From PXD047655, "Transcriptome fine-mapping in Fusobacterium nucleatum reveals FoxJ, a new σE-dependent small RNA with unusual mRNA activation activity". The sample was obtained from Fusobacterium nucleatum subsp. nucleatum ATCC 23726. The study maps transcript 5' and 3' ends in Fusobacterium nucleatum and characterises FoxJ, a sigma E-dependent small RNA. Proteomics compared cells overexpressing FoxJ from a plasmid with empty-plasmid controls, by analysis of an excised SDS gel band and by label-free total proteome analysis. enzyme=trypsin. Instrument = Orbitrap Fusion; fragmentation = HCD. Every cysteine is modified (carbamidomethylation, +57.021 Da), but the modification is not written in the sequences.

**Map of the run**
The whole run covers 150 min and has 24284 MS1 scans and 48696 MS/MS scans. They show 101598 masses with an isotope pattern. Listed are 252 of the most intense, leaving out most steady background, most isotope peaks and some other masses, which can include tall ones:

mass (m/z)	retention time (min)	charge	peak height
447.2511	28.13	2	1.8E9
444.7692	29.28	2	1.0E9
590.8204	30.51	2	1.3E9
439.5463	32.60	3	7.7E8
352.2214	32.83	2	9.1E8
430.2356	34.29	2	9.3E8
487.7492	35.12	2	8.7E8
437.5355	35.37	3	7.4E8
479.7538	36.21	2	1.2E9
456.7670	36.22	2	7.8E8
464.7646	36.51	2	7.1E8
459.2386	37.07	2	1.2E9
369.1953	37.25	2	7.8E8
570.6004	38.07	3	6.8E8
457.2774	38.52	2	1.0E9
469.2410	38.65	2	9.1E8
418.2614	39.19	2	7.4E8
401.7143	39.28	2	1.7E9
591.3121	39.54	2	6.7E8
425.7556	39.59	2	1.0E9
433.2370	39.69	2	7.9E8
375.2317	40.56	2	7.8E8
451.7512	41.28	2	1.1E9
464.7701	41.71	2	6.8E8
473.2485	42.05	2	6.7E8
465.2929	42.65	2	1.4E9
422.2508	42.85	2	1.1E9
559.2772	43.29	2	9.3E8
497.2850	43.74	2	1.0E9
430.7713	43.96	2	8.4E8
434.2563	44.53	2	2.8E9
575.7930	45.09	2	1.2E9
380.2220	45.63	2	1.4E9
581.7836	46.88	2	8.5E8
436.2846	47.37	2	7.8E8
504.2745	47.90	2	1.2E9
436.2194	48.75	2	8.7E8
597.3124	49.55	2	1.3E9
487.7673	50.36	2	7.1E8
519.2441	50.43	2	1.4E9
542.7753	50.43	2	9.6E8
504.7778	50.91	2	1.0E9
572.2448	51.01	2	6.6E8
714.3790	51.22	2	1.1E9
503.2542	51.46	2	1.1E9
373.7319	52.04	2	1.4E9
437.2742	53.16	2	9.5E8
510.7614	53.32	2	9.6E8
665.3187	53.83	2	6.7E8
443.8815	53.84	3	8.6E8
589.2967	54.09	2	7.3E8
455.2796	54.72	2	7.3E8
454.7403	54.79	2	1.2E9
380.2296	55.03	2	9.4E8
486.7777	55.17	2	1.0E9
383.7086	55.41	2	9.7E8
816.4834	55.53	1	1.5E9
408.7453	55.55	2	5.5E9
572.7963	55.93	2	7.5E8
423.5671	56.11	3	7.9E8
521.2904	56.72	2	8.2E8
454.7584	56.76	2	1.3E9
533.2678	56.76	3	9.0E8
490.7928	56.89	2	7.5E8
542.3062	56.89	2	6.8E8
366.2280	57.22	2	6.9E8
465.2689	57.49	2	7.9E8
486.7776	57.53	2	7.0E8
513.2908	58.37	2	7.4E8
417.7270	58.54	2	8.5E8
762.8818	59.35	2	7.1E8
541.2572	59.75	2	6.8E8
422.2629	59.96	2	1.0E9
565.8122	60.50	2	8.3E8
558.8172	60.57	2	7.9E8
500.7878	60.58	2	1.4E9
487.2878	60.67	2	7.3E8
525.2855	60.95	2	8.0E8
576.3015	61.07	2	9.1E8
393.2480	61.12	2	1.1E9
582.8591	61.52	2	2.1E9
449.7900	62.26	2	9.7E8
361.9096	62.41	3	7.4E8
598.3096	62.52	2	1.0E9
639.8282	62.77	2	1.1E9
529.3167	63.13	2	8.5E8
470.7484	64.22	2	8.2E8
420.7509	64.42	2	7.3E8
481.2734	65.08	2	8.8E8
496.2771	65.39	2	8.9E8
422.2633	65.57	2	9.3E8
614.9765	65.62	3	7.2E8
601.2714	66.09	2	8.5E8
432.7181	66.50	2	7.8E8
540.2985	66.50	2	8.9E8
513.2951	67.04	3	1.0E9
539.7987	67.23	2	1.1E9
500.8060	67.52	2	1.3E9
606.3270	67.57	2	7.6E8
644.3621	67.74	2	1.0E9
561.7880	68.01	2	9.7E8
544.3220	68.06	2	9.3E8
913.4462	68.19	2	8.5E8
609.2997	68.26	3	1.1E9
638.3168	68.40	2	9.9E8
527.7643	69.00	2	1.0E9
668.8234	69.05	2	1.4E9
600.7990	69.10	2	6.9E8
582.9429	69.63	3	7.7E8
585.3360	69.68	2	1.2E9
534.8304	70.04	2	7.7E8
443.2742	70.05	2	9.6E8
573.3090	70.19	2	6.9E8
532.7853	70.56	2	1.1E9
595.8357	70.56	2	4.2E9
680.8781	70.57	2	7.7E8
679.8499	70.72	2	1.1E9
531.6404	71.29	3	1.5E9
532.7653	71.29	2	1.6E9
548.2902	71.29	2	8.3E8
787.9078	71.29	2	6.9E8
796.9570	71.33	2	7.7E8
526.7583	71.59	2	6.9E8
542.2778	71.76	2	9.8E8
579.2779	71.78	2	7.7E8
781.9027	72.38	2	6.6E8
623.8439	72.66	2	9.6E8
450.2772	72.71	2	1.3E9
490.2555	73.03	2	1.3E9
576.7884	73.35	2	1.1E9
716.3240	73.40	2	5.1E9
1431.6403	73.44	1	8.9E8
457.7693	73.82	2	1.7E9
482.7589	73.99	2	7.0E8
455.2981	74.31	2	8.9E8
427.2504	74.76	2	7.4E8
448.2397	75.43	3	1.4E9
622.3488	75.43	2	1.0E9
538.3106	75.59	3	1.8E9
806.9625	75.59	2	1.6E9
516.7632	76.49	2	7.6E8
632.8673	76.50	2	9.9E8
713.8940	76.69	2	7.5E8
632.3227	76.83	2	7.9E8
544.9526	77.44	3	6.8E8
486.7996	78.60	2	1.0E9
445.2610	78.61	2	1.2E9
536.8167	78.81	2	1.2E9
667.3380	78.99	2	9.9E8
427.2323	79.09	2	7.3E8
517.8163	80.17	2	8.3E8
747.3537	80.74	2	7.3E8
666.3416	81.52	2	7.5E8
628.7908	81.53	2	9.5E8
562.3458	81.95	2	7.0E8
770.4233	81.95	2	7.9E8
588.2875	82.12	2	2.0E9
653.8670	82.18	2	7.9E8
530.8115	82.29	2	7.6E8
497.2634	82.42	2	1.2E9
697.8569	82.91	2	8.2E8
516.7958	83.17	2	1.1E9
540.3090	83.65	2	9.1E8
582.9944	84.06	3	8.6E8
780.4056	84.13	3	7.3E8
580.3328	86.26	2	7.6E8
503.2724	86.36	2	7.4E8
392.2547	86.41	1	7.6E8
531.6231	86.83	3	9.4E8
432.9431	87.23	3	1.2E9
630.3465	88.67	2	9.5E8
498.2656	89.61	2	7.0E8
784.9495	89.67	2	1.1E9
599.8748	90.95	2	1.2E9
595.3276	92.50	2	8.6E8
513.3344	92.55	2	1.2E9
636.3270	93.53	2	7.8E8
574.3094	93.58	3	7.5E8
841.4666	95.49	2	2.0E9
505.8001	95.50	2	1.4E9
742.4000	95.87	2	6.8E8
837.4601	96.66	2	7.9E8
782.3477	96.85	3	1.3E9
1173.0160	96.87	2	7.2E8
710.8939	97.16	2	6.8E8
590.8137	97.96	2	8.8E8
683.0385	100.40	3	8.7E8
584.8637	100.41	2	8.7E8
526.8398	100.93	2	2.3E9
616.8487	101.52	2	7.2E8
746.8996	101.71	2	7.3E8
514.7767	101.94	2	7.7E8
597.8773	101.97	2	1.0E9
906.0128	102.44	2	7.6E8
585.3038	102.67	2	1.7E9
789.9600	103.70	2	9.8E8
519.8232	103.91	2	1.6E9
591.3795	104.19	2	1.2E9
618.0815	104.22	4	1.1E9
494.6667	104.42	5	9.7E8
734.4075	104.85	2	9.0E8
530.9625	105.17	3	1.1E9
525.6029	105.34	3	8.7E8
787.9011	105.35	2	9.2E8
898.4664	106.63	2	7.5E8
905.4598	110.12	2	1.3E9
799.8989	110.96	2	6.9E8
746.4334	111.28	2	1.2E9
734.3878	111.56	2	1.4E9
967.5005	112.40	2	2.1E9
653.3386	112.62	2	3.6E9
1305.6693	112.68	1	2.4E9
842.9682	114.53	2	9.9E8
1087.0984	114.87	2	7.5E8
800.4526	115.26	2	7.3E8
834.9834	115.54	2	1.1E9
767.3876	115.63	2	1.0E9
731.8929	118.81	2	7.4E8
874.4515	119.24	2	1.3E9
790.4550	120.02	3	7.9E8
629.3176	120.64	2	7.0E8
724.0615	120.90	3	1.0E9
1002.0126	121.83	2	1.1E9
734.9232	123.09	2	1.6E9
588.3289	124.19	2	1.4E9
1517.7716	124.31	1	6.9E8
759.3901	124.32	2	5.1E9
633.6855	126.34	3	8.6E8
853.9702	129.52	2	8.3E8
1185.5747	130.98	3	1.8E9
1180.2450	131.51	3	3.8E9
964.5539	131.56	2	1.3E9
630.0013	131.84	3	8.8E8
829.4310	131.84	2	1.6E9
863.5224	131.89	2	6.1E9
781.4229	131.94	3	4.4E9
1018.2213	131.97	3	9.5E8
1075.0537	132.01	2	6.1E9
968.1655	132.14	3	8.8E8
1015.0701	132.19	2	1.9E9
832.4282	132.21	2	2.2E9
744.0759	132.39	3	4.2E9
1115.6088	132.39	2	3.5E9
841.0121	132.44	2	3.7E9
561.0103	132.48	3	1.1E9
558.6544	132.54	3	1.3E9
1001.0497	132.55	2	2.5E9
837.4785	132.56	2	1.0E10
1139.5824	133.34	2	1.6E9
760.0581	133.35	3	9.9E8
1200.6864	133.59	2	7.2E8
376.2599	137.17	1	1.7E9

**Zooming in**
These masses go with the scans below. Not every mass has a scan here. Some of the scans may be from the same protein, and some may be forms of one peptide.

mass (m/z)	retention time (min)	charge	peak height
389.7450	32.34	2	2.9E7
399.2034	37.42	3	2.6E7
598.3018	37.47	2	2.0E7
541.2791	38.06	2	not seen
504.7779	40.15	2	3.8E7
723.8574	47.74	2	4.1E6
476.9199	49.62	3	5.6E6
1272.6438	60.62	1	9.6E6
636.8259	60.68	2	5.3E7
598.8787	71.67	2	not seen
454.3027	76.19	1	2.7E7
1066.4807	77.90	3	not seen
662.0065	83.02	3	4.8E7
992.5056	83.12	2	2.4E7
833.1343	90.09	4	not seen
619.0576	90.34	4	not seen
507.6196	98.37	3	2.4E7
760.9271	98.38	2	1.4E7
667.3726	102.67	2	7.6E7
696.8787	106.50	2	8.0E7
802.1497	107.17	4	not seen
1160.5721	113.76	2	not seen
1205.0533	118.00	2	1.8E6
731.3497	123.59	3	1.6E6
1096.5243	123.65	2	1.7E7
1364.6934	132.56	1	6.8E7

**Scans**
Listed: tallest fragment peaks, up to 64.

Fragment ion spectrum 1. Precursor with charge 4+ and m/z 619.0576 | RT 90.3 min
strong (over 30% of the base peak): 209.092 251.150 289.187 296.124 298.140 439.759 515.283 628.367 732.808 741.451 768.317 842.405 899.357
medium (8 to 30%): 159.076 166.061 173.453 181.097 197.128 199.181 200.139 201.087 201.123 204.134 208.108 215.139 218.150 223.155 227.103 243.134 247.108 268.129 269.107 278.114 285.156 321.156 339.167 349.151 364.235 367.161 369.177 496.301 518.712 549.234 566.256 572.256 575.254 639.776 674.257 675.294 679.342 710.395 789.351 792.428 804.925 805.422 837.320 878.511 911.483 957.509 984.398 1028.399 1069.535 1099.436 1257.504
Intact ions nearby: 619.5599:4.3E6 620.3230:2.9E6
Suggested sequence: QPSAAESDMHLEADIHLLPEAAK
Estimated probability: 0.90
Other possibilities: none in contention
Source protein: 34 kDa membrane antigen (HMPREF0397_0432, D5RB47)
Fragment matches:
218.150,y2
289.187,y3
515.283,y5
628.367,y6
741.451,y7
878.511,y8
439.759,y8²⁺
496.301,y9²⁺
710.395,y13²⁺
200.139,y2-H2O
201.123,y2-NH3
208.108,b2-H2O
209.092,b2-NH3
296.124,b3-NH3
367.161,b4-NH3
566.256,b6-H2O
768.317,b8-H2O
899.357,b9-H2O
518.712,b10-H2O²⁺
575.254,b11-H2O²⁺
639.776,b12-H2O²⁺
675.294,b13-H2O²⁺
732.808,b14-H2O²⁺
789.351,b15-H2O²⁺
285.156,a3
159.076,internal-SA
201.087,internal-AE
215.139,internal-LE-CO
223.155,internal-HL-CO
227.103,internal-PE
243.134,internal-LE
251.150,internal-HL
269.107,internal-MH
298.140,internal-PEA
364.235,internal-IHL
369.177,internal-PEAA

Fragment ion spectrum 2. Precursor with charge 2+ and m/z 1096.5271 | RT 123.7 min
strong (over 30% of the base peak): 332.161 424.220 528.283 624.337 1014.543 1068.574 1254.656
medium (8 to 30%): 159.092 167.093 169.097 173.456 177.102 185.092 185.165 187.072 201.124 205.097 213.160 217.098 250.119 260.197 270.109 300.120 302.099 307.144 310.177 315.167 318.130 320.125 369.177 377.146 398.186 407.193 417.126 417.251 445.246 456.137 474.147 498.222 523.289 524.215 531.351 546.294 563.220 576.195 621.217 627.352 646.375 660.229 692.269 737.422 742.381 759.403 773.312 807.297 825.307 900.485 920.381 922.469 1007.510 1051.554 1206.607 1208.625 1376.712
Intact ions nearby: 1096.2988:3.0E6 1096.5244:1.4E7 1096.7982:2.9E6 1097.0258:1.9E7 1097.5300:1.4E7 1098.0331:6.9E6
Suggested sequence: FGFGDGEDIWPAYLTVNYK
Estimated probability: 0.90
Other possibilities: none in contention
Source protein: 34 kDa membrane antigen (HMPREF0397_0432, D5RB47)
Fragment matches:
310.177,y2
424.220,y3
523.289,y4
624.337,y5
737.422,y6
900.485,y7
1068.574,y9
1254.656,y10
205.097,b2
524.215,b5
825.307,b8
407.193,y3-NH3
1051.554,y9-NH3
692.269,b7-H2O
807.297,b8-H2O
920.381,b9-H2O
177.102,a2
169.097,internal-PA
187.072,internal-GE
201.124,internal-TV
302.099,internal-DGE
315.167,internal-TVN
320.125,internal-FGD
332.161,internal-PAY
377.146,internal-GFGD
417.126,internal-DGED
445.246,internal-PAYL
546.294,internal-PAYLT
159.092,imm. W

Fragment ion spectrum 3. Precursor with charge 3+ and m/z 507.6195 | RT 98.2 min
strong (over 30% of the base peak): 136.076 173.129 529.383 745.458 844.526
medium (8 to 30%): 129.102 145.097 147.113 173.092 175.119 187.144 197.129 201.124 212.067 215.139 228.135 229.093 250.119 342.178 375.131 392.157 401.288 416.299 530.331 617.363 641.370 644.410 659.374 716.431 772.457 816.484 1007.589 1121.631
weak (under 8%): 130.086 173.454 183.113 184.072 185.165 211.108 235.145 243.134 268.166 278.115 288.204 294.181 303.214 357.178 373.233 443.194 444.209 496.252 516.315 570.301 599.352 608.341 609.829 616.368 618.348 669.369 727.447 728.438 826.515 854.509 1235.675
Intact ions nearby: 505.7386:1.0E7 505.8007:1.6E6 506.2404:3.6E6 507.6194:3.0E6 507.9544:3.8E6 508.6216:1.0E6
Suggested sequence: ATINNYVTDLLRK
Estimated probability: 0.99
Other possibilities: none in contention
Source protein: Alkaline shock response membrane anchor protein AmaP (HMPREF0397_1888, D5RFA3)
Fragment matches:
147.113,y1
303.214,y2
416.299,y3
529.383,y4
644.410,y5
745.458,y6
373.233,y6²⁺
844.526,y7
1007.589,y8
1121.631,y9
1235.675,y10
618.348,y10²⁺
173.092,b2
129.102,y1-H2O
130.086,y1-NH3
727.447,y6-H2O
728.438,y6-NH3
826.515,y7-H2O
609.829,y10-NH3²⁺
268.166,b3-H2O
496.252,b5-H2O
145.097,a2
173.129,internal-VT-CO
183.113,internal-VT-H2O
187.144,internal-TI-CO
197.129,internal-TI-H2O
201.124,internal-VT
215.139,internal-TI
228.135,internal-IN
229.093,internal-NN
250.119,internal-NY-CO
278.115,internal-NY
342.178,internal-INN
392.157,internal-NNY
136.076,imm. Y
Further peaks fit a co-eluting peptide: ELLEELIR/2 at m/z 507.80, with y1 175.119, b2 243.134, y2 288.204, y3 401.288, y4 530.331, y5 659.374, y6 772.457

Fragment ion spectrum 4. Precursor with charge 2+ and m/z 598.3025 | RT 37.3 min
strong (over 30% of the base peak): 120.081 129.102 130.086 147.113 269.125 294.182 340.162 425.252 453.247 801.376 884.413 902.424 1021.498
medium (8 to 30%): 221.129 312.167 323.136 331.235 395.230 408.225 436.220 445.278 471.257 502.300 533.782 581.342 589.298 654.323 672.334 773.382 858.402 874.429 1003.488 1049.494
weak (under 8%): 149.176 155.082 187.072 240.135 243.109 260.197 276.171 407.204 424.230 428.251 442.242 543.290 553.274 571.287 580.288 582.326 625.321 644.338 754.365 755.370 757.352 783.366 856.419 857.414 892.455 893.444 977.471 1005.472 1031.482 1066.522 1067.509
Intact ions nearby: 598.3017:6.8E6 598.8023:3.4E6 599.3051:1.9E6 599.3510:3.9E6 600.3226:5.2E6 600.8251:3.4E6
Suggested sequence: EGVRETETFK
Estimated probability: 0.99
Other possibilities: none in contention
Source protein: Alkaline shock response membrane anchor protein AmaP (HMPREF0397_1888, D5RFA3)
Fragment matches:
147.113,y1
294.182,y2
395.230,y3
625.321,y5
754.365,y6
533.782,y9²⁺
187.072,b2
442.242,b4
571.287,b5
672.334,b6
801.376,b7
902.424,b8
1049.494,b9
129.102,y1-H2O
130.086,y1-NH3
276.171,y2-H2O
892.455,y7-H2O
893.444,y7-NH3
424.230,b4-H2O
553.274,b5-H2O
654.323,b6-H2O
783.366,b7-H2O
884.413,b8-H2O
1031.482,b9-H2O
543.290,a5
644.338,a6
773.382,a7
874.429,a8
1021.498,a9
589.298,precursor-H2O²⁺
120.081,imm. F

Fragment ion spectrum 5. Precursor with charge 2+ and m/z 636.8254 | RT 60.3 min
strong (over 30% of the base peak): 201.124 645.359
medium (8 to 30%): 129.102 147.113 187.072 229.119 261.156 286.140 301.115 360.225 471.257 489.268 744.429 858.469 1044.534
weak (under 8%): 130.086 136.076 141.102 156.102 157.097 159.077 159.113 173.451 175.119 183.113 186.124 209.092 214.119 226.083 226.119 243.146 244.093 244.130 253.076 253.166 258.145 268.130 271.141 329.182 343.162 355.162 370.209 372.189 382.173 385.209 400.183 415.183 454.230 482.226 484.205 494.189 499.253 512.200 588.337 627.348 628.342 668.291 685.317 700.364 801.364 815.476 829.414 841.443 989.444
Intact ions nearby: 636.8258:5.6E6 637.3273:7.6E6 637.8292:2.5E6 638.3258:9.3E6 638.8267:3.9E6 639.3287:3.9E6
Suggested sequence: DLGENVGVEVNK
Estimated probability: 0.99
Other possibilities: none in contention
Source protein: Alkaline shock response membrane anchor protein AmaP (HMPREF0397_1888, D5RFA3)
Fragment matches:
147.113,y1
261.156,y2
360.225,y3
489.268,y4
588.337,y5
645.359,y6
744.429,y7
858.469,y8
1044.534,y10
229.119,b2
286.140,b3
415.183,b4
685.317,b7
129.102,y1-H2O
130.086,y1-NH3
243.146,y2-H2O
244.130,y2-NH3
471.257,y4-H2O
627.348,y6-H2O
841.443,y8-NH3
268.130,b3-H2O
512.200,b5-NH3
668.291,b7-NH3
201.124,a2
258.145,a3
157.097,internal-VG
159.077,internal-GE-CO
186.124,internal-NV-CO
187.072,internal-GE
214.119,internal-NV
226.083,internal-EN-H2O
244.093,internal-EN
271.141,internal-NVG
301.115,internal-GEN
343.162,internal-ENV
370.209,internal-NVGV
385.209,internal-VGVE
400.183,internal-GENV

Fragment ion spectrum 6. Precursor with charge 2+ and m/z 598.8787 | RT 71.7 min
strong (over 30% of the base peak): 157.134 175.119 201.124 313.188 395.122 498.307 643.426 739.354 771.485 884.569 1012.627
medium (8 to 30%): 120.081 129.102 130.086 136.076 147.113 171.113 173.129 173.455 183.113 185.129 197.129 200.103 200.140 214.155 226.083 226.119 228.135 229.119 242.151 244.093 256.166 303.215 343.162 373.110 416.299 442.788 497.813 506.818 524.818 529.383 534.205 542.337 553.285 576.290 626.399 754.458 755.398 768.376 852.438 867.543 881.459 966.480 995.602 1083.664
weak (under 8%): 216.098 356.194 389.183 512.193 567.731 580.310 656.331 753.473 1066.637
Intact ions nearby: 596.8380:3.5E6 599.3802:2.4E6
Suggested sequence: IAQLQNLIKR
Estimated probability: 0.99
Other possibilities: none in contention
Source protein: Alkaline shock response membrane anchor protein AmaP (HMPREF0397_1888, D5RFA3)
Fragment matches:
175.119,y1
303.215,y2
416.299,y3
529.383,y4
643.426,y5
771.485,y6
884.569,y7
442.788,y7²⁺
1012.627,y8
506.818,y8²⁺
1083.664,y9
542.337,y9²⁺
185.129,b2
313.188,b3
626.399,y5-NH3
754.458,y6-NH3
867.543,y7-NH3
995.602,y8-NH3
498.307,y8-NH3²⁺
1066.637,y9-NH3
157.134,a2
200.103,internal-AQ
200.140,internal-NL-CO
214.155,internal-QL-CO
228.135,internal-NL
242.151,internal-QL
356.194,internal-LQN

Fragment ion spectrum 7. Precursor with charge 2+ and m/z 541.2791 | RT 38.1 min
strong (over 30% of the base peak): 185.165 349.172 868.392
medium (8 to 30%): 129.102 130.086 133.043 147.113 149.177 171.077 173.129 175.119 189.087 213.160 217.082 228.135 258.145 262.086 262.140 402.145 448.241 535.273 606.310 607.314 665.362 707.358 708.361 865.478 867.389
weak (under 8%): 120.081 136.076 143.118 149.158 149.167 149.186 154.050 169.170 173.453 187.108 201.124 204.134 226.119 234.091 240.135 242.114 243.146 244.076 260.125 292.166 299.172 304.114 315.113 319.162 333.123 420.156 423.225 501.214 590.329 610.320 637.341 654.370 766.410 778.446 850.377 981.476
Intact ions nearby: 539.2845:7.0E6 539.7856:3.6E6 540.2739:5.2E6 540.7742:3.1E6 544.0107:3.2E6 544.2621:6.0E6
Suggested sequence: SESINKFEK
Estimated probability: 0.99
Other possibilities: none in contention
Source protein: ATP-dependent RNA helicase (FN1179, Q8REC9)
Fragment matches:
147.113,y1
423.225,y3
665.362,y5
778.446,y6
865.478,y7
217.082,b2
304.114,b3
129.102,y1-H2O
130.086,y1-NH3
258.145,y2-H2O
189.087,a2
120.081,imm. F
Further peaks fit a co-eluting peptide: VICTASVSDK/2 at m/z 540.27, with b2 213.160, y2 262.140, y3 349.172, y4 448.241, y5 535.273, y6 606.310, y7 707.358, y8 867.389

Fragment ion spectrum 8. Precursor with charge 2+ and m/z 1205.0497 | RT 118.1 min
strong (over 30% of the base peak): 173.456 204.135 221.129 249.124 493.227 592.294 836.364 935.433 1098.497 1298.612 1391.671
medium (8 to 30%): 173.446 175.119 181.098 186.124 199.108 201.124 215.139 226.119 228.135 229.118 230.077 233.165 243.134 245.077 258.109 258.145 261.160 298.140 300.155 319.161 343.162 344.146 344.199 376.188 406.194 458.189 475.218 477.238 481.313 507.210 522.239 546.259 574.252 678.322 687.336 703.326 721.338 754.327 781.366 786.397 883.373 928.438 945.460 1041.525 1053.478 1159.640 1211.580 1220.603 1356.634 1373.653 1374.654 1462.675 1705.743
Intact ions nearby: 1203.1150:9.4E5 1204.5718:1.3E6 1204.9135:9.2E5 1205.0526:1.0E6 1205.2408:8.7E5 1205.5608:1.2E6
Suggested sequence: TFIDNLDEYSIYVDEVSSDGK
Estimated probability: 0.99
Other possibilities: none in contention
Source protein: Permease, YjgP/YjgQ family (HMPREF0397_0166, D5RAD1)
Fragment matches:
204.135,y2
319.161,y3
406.194,y4
493.227,y5
592.294,y6
721.338,y7
836.364,y8
935.433,y9
1098.497,y10
1211.580,y11
1298.612,y12
1705.743,y15
249.124,b2
477.238,b4
186.124,y2-H2O
475.218,y5-H2O
703.326,y7-H2O
344.199,b3-H2O
574.252,b5-NH3
687.336,b6-NH3
221.129,a2
201.124,internal-SI
228.135,internal-NL
229.118,internal-ID
230.077,internal-DN
233.165,internal-FI-CO
245.077,internal-DE
261.160,internal-FI
343.162,internal-IDN
344.146,internal-VDE
376.188,internal-FID
458.189,internal-DNLD
507.210,internal-YVDE

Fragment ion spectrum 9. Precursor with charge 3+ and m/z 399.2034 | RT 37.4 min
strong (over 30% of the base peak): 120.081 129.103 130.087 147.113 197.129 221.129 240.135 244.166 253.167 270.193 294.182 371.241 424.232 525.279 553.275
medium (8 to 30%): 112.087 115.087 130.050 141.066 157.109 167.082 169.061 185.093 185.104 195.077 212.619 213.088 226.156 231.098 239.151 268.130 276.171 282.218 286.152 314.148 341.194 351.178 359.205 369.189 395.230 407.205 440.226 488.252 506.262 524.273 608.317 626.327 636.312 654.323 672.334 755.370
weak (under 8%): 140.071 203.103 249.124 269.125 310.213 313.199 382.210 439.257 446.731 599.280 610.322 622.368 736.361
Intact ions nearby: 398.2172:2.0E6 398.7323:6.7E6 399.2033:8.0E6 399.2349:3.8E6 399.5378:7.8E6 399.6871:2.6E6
The same neutral mass as scan 4, at another charge and at about the same time. Recurring here: scan 4's b6, y1, y2 and y3.
Suggested sequence: EGVRETETFK
Estimated probability: 0.90
Other possibilities: none in contention
Source protein: Alkaline shock response membrane anchor protein AmaP (HMPREF0397_1888, D5RFA3)
Fragment matches:
147.113,y1
294.182,y2
395.230,y3
524.273,y4
672.334,b6
129.103,y1-H2O
130.087,y1-NH3
276.171,y2-H2O
506.262,y4-H2O
446.731,y7-H2O²⁺
169.061,b2-H2O
268.130,b3-H2O
424.232,b4-H2O
212.619,b4-H2O²⁺
553.275,b5-H2O
654.323,b6-H2O
313.199,internal-GVR
112.087,imm. R-NH3
120.081,imm. F

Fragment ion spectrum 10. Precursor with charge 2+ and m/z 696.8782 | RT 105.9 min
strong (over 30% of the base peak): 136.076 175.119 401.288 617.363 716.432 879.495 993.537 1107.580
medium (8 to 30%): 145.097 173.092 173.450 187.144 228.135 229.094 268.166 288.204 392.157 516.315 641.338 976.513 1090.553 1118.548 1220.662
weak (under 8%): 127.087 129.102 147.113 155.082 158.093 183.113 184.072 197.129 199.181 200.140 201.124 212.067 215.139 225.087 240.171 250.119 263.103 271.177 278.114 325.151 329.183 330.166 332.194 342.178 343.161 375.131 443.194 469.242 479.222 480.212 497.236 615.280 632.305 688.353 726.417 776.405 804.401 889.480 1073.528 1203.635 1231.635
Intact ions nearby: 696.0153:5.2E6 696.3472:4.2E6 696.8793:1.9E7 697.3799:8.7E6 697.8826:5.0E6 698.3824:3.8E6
Against scan 3, this peptide measures about 128.09 Da lighter. Recurring here: scan 3's b2. Shifted by that mass: that scan's y2 to 175.119 (y1 here), y3 to 288.204 (y2 here), y4 to 401.288 (y3 here), y5 to 516.315 (y4 here), y6 to 617.363 (y5 here).
Suggested sequence: ATINNYVTDLLR
Estimated probability: 0.99
Other possibilities: none in contention
Source protein: Alkaline shock response membrane anchor protein AmaP (HMPREF0397_1888, D5RFA3)
Fragment matches:
175.119,y1
288.204,y2
401.288,y3
516.315,y4
617.363,y5
716.432,y6
879.495,y7
993.537,y8
1107.580,y9
1220.662,y10
173.092,b2
158.093,y1-NH3
271.177,y2-NH3
976.513,y8-NH3
1090.553,y9-NH3
1203.635,y10-NH3
155.082,b2-H2O
268.166,b3-H2O
497.236,b5-NH3
145.097,a2
183.113,internal-VT-H2O
187.144,internal-TI-CO
197.129,internal-TI-H2O
200.140,internal-IN-CO
201.124,internal-VT
215.139,internal-TI
228.135,internal-IN
229.094,internal-NN
250.119,internal-NY-CO
278.114,internal-NY
329.183,internal-TIN
330.166,internal-TDL
342.178,internal-INN
392.157,internal-NNY
136.076,imm. Y

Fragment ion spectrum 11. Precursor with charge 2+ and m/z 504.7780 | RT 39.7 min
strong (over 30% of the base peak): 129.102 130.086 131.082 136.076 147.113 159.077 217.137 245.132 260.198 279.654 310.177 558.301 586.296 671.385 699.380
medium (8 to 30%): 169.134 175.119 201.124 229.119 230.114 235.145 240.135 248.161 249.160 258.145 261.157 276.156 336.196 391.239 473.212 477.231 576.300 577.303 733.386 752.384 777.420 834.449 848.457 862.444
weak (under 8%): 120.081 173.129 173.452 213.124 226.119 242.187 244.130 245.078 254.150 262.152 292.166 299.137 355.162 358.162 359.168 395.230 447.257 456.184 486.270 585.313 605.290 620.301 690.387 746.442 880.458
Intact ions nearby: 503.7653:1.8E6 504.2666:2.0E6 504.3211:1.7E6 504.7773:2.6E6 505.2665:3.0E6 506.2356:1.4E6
Suggested sequence: KKFTNNEK
Estimated probability: 0.80
Other possibilities: none in contention
Source protein: ATP-dependent RNA helicase (FN1179, Q8REC9), if the peptide is right
Fragment matches:
147.113,y1
276.156,y2
605.290,y5
880.458,y7
862.444,b7
129.102,y1-H2O
130.086,y1-NH3
258.145,y2-H2O
834.449,a7
120.081,imm. F
Further peaks fit a co-eluting peptide: SDRNLIYK/2 at m/z 504.78, with y2 310.177, b3 359.168, b4 473.212, b5 586.296, b6 699.380

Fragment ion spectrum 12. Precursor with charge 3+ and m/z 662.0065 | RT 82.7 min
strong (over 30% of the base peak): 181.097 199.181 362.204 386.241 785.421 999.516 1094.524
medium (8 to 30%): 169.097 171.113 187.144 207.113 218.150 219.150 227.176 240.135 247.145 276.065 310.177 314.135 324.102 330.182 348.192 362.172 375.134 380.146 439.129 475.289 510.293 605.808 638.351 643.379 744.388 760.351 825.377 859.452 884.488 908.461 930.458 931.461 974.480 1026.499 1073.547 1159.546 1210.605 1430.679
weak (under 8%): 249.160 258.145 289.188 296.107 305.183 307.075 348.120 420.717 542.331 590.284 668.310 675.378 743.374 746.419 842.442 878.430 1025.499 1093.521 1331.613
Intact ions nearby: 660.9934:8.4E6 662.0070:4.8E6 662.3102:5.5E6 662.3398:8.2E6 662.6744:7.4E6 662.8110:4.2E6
Suggested sequence: APTDYLLHVDSETGVPAAK
Estimated probability: 0.99
Other possibilities: none in contention
Source protein: 34 kDa membrane antigen (HMPREF0397_0432, D5RB47)
Fragment matches:
218.150,y2
289.188,y3
386.241,y4
542.331,y6
643.379,y7
859.452,y9
974.480,y10
1073.547,y11
1210.605,y12
605.808,y12²⁺
908.461,y17²⁺
169.097,b2
240.135,internal-PAA
258.145,internal-TGV
314.135,internal-PTD
380.146,internal-TDY
590.284,internal-PTDYL

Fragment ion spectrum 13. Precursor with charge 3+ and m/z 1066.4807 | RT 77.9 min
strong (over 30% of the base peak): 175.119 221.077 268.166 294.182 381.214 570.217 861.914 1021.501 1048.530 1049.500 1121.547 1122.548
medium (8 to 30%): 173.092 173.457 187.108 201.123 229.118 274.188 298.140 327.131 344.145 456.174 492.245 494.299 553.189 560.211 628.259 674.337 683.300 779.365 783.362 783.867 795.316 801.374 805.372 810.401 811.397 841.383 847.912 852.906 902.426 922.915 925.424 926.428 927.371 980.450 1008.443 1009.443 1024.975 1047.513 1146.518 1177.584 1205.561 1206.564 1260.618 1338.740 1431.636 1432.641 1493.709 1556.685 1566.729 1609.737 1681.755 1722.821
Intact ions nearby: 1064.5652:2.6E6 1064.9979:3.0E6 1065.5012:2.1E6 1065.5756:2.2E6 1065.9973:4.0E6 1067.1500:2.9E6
Suggested sequence: EGVRETETFKETSDIPNDENIEDVEVSD via the M+1 peak
Estimated probability: 0.90
Other possibilities: none in contention
Source protein: Alkaline shock response membrane anchor protein AmaP (HMPREF0397_1888, D5RFA3)
Fragment matches:
221.077,y2
801.374,b7
902.426,b8
1049.500,b9
1177.584,b10
1609.737,b14
805.372,b14²⁺
1722.821,b15
861.914,b15²⁺
1024.975,b18²⁺
1146.518,b20²⁺
783.362,b7-H2O
852.906,b15-H2O²⁺
1021.501,a9
327.131,internal-PND
344.145,internal-EDV
456.174,internal-PNDE
570.217,internal-PNDEN
683.300,internal-PNDENI

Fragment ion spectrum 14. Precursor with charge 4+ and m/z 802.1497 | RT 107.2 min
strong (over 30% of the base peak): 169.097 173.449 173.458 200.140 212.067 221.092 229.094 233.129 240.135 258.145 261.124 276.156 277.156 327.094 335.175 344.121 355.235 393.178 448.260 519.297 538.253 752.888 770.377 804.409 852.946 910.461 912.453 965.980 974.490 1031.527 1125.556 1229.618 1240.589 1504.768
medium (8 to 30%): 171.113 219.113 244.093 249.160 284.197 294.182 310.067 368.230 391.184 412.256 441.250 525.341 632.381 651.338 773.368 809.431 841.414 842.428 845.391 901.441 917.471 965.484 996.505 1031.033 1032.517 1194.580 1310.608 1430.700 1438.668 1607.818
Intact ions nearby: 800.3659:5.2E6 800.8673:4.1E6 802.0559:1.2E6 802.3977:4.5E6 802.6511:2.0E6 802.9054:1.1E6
Suggested sequence: APTDYLLHVDSETGVPAAKDGGVAAAEEFFK
Estimated probability: 0.90
Other possibilities: none in contention
Source protein: 34 kDa membrane antigen (HMPREF0397_0432, D5RB47)
Fragment matches:
294.182,y2
441.250,y3
770.377,y6
841.414,y7
912.453,y8
1240.589,y12
1607.818,y16
804.409,y16²⁺
169.097,b2
1125.556,b10
277.156,y2-NH3
1194.580,b11-H2O
910.461,b18-H2O²⁺
974.490,b19-H2O²⁺
1032.517,b20-NH3²⁺
240.135,internal-PAA
258.145,internal-TGV
368.230,internal-PAAK

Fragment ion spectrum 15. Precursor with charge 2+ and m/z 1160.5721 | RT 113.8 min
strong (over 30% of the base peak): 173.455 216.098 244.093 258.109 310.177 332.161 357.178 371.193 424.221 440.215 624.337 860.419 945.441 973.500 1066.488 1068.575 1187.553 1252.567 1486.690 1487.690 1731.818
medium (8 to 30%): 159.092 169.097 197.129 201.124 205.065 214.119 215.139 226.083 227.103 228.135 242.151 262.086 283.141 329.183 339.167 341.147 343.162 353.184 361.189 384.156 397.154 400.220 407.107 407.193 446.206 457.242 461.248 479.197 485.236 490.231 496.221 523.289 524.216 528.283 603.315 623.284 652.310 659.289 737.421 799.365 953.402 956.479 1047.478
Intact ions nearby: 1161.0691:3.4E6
Compared with scan 2, this peptide measures about 128.09 Da heavier. Recurring here: scan 2's y2, y3, y4, y5, y6 and y9. Moved by the same mass: that scan's b5 to 652.310 (b6 here), b8 to 953.402 (b9 here).
Suggested sequence: KFGFGDGEDIWPAYLTVNYK
Estimated probability: 0.90
Other possibilities: none in contention
Source protein: 34 kDa membrane antigen (HMPREF0397_0432, D5RB47)
Fragment matches:
310.177,y2
424.221,y3
523.289,y4
624.337,y5
737.421,y6
1068.575,y9
652.310,b6
953.402,b9
1066.488,b10
1252.567,b11
407.193,y3-NH3
332.161,internal-PAY
159.092,imm. W

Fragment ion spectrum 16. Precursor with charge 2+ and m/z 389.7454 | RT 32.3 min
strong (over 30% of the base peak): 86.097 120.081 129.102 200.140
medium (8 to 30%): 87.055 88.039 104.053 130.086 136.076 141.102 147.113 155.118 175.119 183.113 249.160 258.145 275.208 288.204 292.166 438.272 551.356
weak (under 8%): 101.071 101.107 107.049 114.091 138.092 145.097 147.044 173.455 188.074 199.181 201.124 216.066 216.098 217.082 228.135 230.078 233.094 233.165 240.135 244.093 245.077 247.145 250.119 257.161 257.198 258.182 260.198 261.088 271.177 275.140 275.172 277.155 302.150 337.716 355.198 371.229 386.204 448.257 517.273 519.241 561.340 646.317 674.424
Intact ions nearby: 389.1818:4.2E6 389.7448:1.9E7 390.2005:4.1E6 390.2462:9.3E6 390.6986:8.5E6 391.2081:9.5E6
Suggested sequence: LKYVGAK
Estimated probability: 0.30
Other possibilities: none in contention
Source protein: a variant or close relative of Permease, YjgP/YjgQ family (HMPREF0397_0166, D5RAD1), if the peptide is right
Fragment matches:
147.113,y1
275.172,y3
561.340,b5
129.102,y1-H2O
130.086,y1-NH3
200.140,y2-H2O
201.124,y2-NH3
257.161,y3-H2O
258.145,y3-NH3
228.135,internal-VGA
448.257,internal-KYVG
86.097,imm. L/I
101.107,imm. K
136.076,imm. Y

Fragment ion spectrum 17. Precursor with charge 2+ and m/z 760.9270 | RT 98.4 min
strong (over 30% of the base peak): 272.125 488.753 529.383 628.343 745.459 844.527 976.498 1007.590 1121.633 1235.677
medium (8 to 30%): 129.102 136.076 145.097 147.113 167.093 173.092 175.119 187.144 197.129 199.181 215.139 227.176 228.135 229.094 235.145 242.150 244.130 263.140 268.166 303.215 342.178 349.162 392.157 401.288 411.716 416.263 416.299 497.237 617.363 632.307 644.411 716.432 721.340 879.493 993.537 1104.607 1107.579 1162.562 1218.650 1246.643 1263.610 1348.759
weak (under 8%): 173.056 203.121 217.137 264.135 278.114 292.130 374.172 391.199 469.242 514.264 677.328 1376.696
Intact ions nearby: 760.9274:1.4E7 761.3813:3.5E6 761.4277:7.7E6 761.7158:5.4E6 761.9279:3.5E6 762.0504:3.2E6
The same neutral mass as scan 3, in a different charge state and at about the same time. The peaks in common include that scan's y3, y4, y5, y6, y7, y8, y9 and y10.
Suggested sequence: ATINNYVTDLLRK
Estimated probability: 0.99
Other possibilities: none in contention
Source protein: Alkaline shock response membrane anchor protein AmaP (HMPREF0397_1888, D5RFA3)
Fragment matches:
147.113,y1
303.215,y2
416.299,y3
529.383,y4
644.411,y5
745.459,y6
844.527,y7
1007.590,y8
1121.633,y9
1235.677,y10
1348.759,y11
173.092,b2
514.264,b5
677.328,b6
1218.650,b11
129.102,y1-H2O
1104.607,y9-NH3
268.166,b3-H2O
497.237,b5-NH3
145.097,a2
187.144,internal-TI-CO
197.129,internal-TI-H2O
199.181,internal-LL-CO
215.139,internal-TI
227.176,internal-LL
228.135,internal-IN
229.094,internal-NN
235.145,internal-YV-CO
263.140,internal-YV
278.114,internal-NY
342.178,internal-INN
392.157,internal-NNY
136.076,imm. Y

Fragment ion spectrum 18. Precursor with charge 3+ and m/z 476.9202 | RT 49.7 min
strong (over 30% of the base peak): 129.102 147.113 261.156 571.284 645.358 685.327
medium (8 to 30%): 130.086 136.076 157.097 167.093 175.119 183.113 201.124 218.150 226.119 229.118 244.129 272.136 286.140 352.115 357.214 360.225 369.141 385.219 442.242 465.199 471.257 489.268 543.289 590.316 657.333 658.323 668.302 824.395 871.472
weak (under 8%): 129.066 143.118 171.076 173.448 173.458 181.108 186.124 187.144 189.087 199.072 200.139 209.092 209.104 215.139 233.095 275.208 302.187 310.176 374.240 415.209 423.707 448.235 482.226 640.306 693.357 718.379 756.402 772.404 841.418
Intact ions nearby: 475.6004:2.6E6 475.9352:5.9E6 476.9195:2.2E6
Compared with scan 5, this peptide measures about 156.10 Da heavier. The peaks in common include that scan's y1, y2, y3, y4 and y6. Shifted by that mass: that scan's b2 to 385.219 (b3 here), b3 to 442.242 (b4 here), b4 to 571.284 (b5 here), b7 to 841.418 (b8 here).
Suggested sequence: RDLGENVGVEVNK
Estimated probability: 0.99
Other possibilities: none in contention
Source protein: Alkaline shock response membrane anchor protein AmaP (HMPREF0397_1888, D5RFA3)
Fragment matches:
147.113,y1
261.156,y2
360.225,y3
489.268,y4
645.358,y6
272.136,b2
385.219,b3
442.242,b4
571.284,b5
685.327,b6
841.418,b8
129.102,y1-H2O
130.086,y1-NH3
244.129,y2-NH3
471.257,y4-H2O
668.302,b6-NH3
824.395,b8-NH3
543.289,a5
657.333,a6
157.097,internal-VG
201.124,internal-DL-CO
229.118,internal-DL
286.140,internal-DLG

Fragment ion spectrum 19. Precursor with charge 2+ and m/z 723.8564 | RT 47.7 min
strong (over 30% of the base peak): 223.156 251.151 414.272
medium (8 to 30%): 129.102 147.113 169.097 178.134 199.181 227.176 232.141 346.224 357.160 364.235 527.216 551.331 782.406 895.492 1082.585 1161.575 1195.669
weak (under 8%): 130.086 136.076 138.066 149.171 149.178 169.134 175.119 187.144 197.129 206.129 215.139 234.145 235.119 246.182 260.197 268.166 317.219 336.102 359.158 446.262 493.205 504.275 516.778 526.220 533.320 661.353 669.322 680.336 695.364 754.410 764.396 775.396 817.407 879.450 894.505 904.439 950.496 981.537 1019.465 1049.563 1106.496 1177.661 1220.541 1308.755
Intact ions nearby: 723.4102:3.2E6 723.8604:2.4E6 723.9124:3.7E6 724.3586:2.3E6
Suggested sequence: ILNSDENSQDALK
Estimated probability: 0.90
Other possibilities: none in contention
Source protein: ATP-dependent RNA helicase (FN1179, Q8REC9)
Fragment matches:
147.113,y1
260.197,y2
446.262,y4
661.353,y6
775.396,y7
904.439,y8
1019.465,y9
1106.496,y10
1220.541,y11
227.176,b2
129.102,y1-H2O
130.086,y1-NH3
199.181,a2
Further peaks fit a co-eluting peptide: HIITSTIEHPAVK/2 at m/z 723.41, with y2 246.182, b2 251.151, y3 317.219, b3 364.235, y4 414.272, y5 551.331, y8 894.505, b8 895.492, y9 981.537, y10 1082.585, y11 1195.669, y12 1308.755

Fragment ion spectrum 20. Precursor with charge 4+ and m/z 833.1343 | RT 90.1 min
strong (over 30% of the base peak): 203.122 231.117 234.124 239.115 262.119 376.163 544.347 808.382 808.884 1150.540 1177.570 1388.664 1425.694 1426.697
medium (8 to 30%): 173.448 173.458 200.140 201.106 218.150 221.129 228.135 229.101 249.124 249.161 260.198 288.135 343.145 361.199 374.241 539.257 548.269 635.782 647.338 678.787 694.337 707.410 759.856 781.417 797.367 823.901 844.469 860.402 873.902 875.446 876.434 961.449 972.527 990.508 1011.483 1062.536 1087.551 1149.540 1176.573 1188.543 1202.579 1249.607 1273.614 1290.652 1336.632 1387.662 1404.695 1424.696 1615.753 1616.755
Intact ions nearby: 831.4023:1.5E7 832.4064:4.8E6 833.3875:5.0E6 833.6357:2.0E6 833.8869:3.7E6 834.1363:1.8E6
Suggested sequence: VMSEDGKTELTSGTFMPMNADDGAHYGINIK
Estimated probability: 0.90
Other possibilities: none in contention
Source protein: 34 kDa membrane antigen (HMPREF0397_0432, D5RB47)
Fragment matches:
260.198,y2
374.241,y3
544.347,y5
707.410,y6
844.469,y7
972.527,y9
1087.551,y10
1202.579,y11
1273.614,y12
1387.662,y13
694.337,y13²⁺
759.856,y14²⁺
1615.753,y15
808.382,y15²⁺
539.257,y15³⁺
873.902,y16²⁺
231.117,b2
203.122,a2
343.145,internal-PMN
808.884,y15²⁺ isotope
1388.664,y13 isotope
1616.755,y15 isotope

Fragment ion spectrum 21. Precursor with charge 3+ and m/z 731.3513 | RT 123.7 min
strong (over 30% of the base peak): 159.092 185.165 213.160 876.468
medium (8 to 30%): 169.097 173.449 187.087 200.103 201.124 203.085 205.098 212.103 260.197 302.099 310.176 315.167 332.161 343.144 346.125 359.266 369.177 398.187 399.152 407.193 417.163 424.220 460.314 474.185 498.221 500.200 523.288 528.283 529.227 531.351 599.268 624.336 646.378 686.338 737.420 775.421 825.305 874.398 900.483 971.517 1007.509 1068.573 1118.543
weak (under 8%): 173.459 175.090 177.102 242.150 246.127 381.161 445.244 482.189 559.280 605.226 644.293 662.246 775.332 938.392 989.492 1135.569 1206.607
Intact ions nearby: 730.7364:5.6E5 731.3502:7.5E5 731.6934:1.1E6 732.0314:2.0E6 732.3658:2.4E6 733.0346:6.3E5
Same neutral mass as scan 2, in a different charge state and at about the same time. Shared peaks include that scan's b8, y2, y3, y4, y5, y6, y7 and y9.
Suggested sequence: FGFGDGEDIWPAYLTVNYK
Estimated probability: 0.99
Other possibilities: none in contention
Source protein: 34 kDa membrane antigen (HMPREF0397_0432, D5RB47)
Fragment matches:
310.176,y2
424.220,y3
523.288,y4
624.336,y5
737.420,y6
900.483,y7
971.517,y8
1068.573,y9
205.098,b2
825.305,b8
938.392,b9
407.193,y3-NH3
187.087,b2-H2O
177.102,a2
302.099,internal-DGE
315.167,internal-TVN
332.161,internal-PAY
445.244,internal-PAYL
159.092,imm. W
Further peaks fit a co-eluting peptide: LVMGGPMMGLAQMTEDATVIK/3 at m/z 731.70, with b2 213.160, y2 260.197, y3 359.266, y4 460.314, y5 531.351, y6 646.378, b7 686.338, y7 775.421, b9 874.398, y8 876.468, y9 1007.509, y10 1135.569, y11 1206.607

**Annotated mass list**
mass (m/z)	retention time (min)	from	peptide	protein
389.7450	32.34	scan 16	LKYVGAK (only a guess)	a variant or close relative of Permease, YjgP/YjgQ family (D5RAD1), if the peptide is right
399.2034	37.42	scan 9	EGVRETETFK	Alkaline shock response membrane anchor protein AmaP (D5RFA3)
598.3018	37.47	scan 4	EGVRETETFK	Alkaline shock response membrane anchor protein AmaP (D5RFA3)
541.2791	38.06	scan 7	SESINKFEK	ATP-dependent RNA helicase (Q8REC9)
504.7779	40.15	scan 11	KKFTNNEK (uncertain)	ATP-dependent RNA helicase (Q8REC9), if the peptide is right
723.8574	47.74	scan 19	ILNSDENSQDALK	ATP-dependent RNA helicase (Q8REC9)
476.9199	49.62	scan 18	RDLGENVGVEVNK	Alkaline shock response membrane anchor protein AmaP (D5RFA3)
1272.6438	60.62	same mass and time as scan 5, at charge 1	DLGENVGVEVNK	Alkaline shock response membrane anchor protein AmaP (D5RFA3)
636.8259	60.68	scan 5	DLGENVGVEVNK	Alkaline shock response membrane anchor protein AmaP (D5RFA3)
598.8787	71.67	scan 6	IAQLQNLIKR	Alkaline shock response membrane anchor protein AmaP (D5RFA3)
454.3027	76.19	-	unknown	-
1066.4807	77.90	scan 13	EGVRETETFKETSDIPNDENIEDVEVSD via the M+1 peak	Alkaline shock response membrane anchor protein AmaP (D5RFA3)
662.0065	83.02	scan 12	APTDYLLHVDSETGVPAAK	34 kDa membrane antigen (D5RB47)
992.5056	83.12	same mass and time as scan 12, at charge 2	APTDYLLHVDSETGVPAAK	34 kDa membrane antigen (D5RB47)
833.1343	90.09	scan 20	VMSEDGKTELTSGTFMPMNADDGAHYGINIK	34 kDa membrane antigen (D5RB47)
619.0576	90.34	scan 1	QPSAAESDMHLEADIHLLPEAAK	34 kDa membrane antigen (D5RB47)
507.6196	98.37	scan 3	ATINNYVTDLLRK	Alkaline shock response membrane anchor protein AmaP (D5RFA3)
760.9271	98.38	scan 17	ATINNYVTDLLRK	Alkaline shock response membrane anchor protein AmaP (D5RFA3)
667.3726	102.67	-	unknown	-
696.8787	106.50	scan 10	ATINNYVTDLLR	Alkaline shock response membrane anchor protein AmaP (D5RFA3)
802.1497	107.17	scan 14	APTDYLLHVDSETGVPAAKDGGVAAAEEFFK	34 kDa membrane antigen (D5RB47)
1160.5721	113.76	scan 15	KFGFGDGEDIWPAYLTVNYK	34 kDa membrane antigen (D5RB47)
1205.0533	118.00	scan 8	TFIDNLDEYSIYVDEVSSDGK	Permease, YjgP/YjgQ family (D5RAD1)
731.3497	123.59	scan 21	FGFGDGEDIWPAYLTVNYK	34 kDa membrane antigen (D5RB47)
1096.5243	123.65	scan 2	FGFGDGEDIWPAYLTVNYK	34 kDa membrane antigen (D5RB47)
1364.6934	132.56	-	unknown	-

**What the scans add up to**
- Scans 1, 2, 12, 14, 15, 20 and 21: 6 peptides of 34 kDa membrane antigen (HMPREF0397_0432, D5RB47). These scans cover residues 79-152 and 169-199 of its 217 residues.
- Scans 3, 4, 5, 6, 9, 10, 13, 17 and 18: 7 peptides of Alkaline shock response membrane anchor protein AmaP (HMPREF0397_1888, D5RFA3). These scans cover residues 98-110, 146-167 and 179-206 of its 206 residues.
- Scans 7 and 19: 2 peptides of ATP-dependent RNA helicase (FN1179, Q8REC9). These scans cover residues 686-698 and 775-783 of its 812 residues. Scan 11 may belong here too.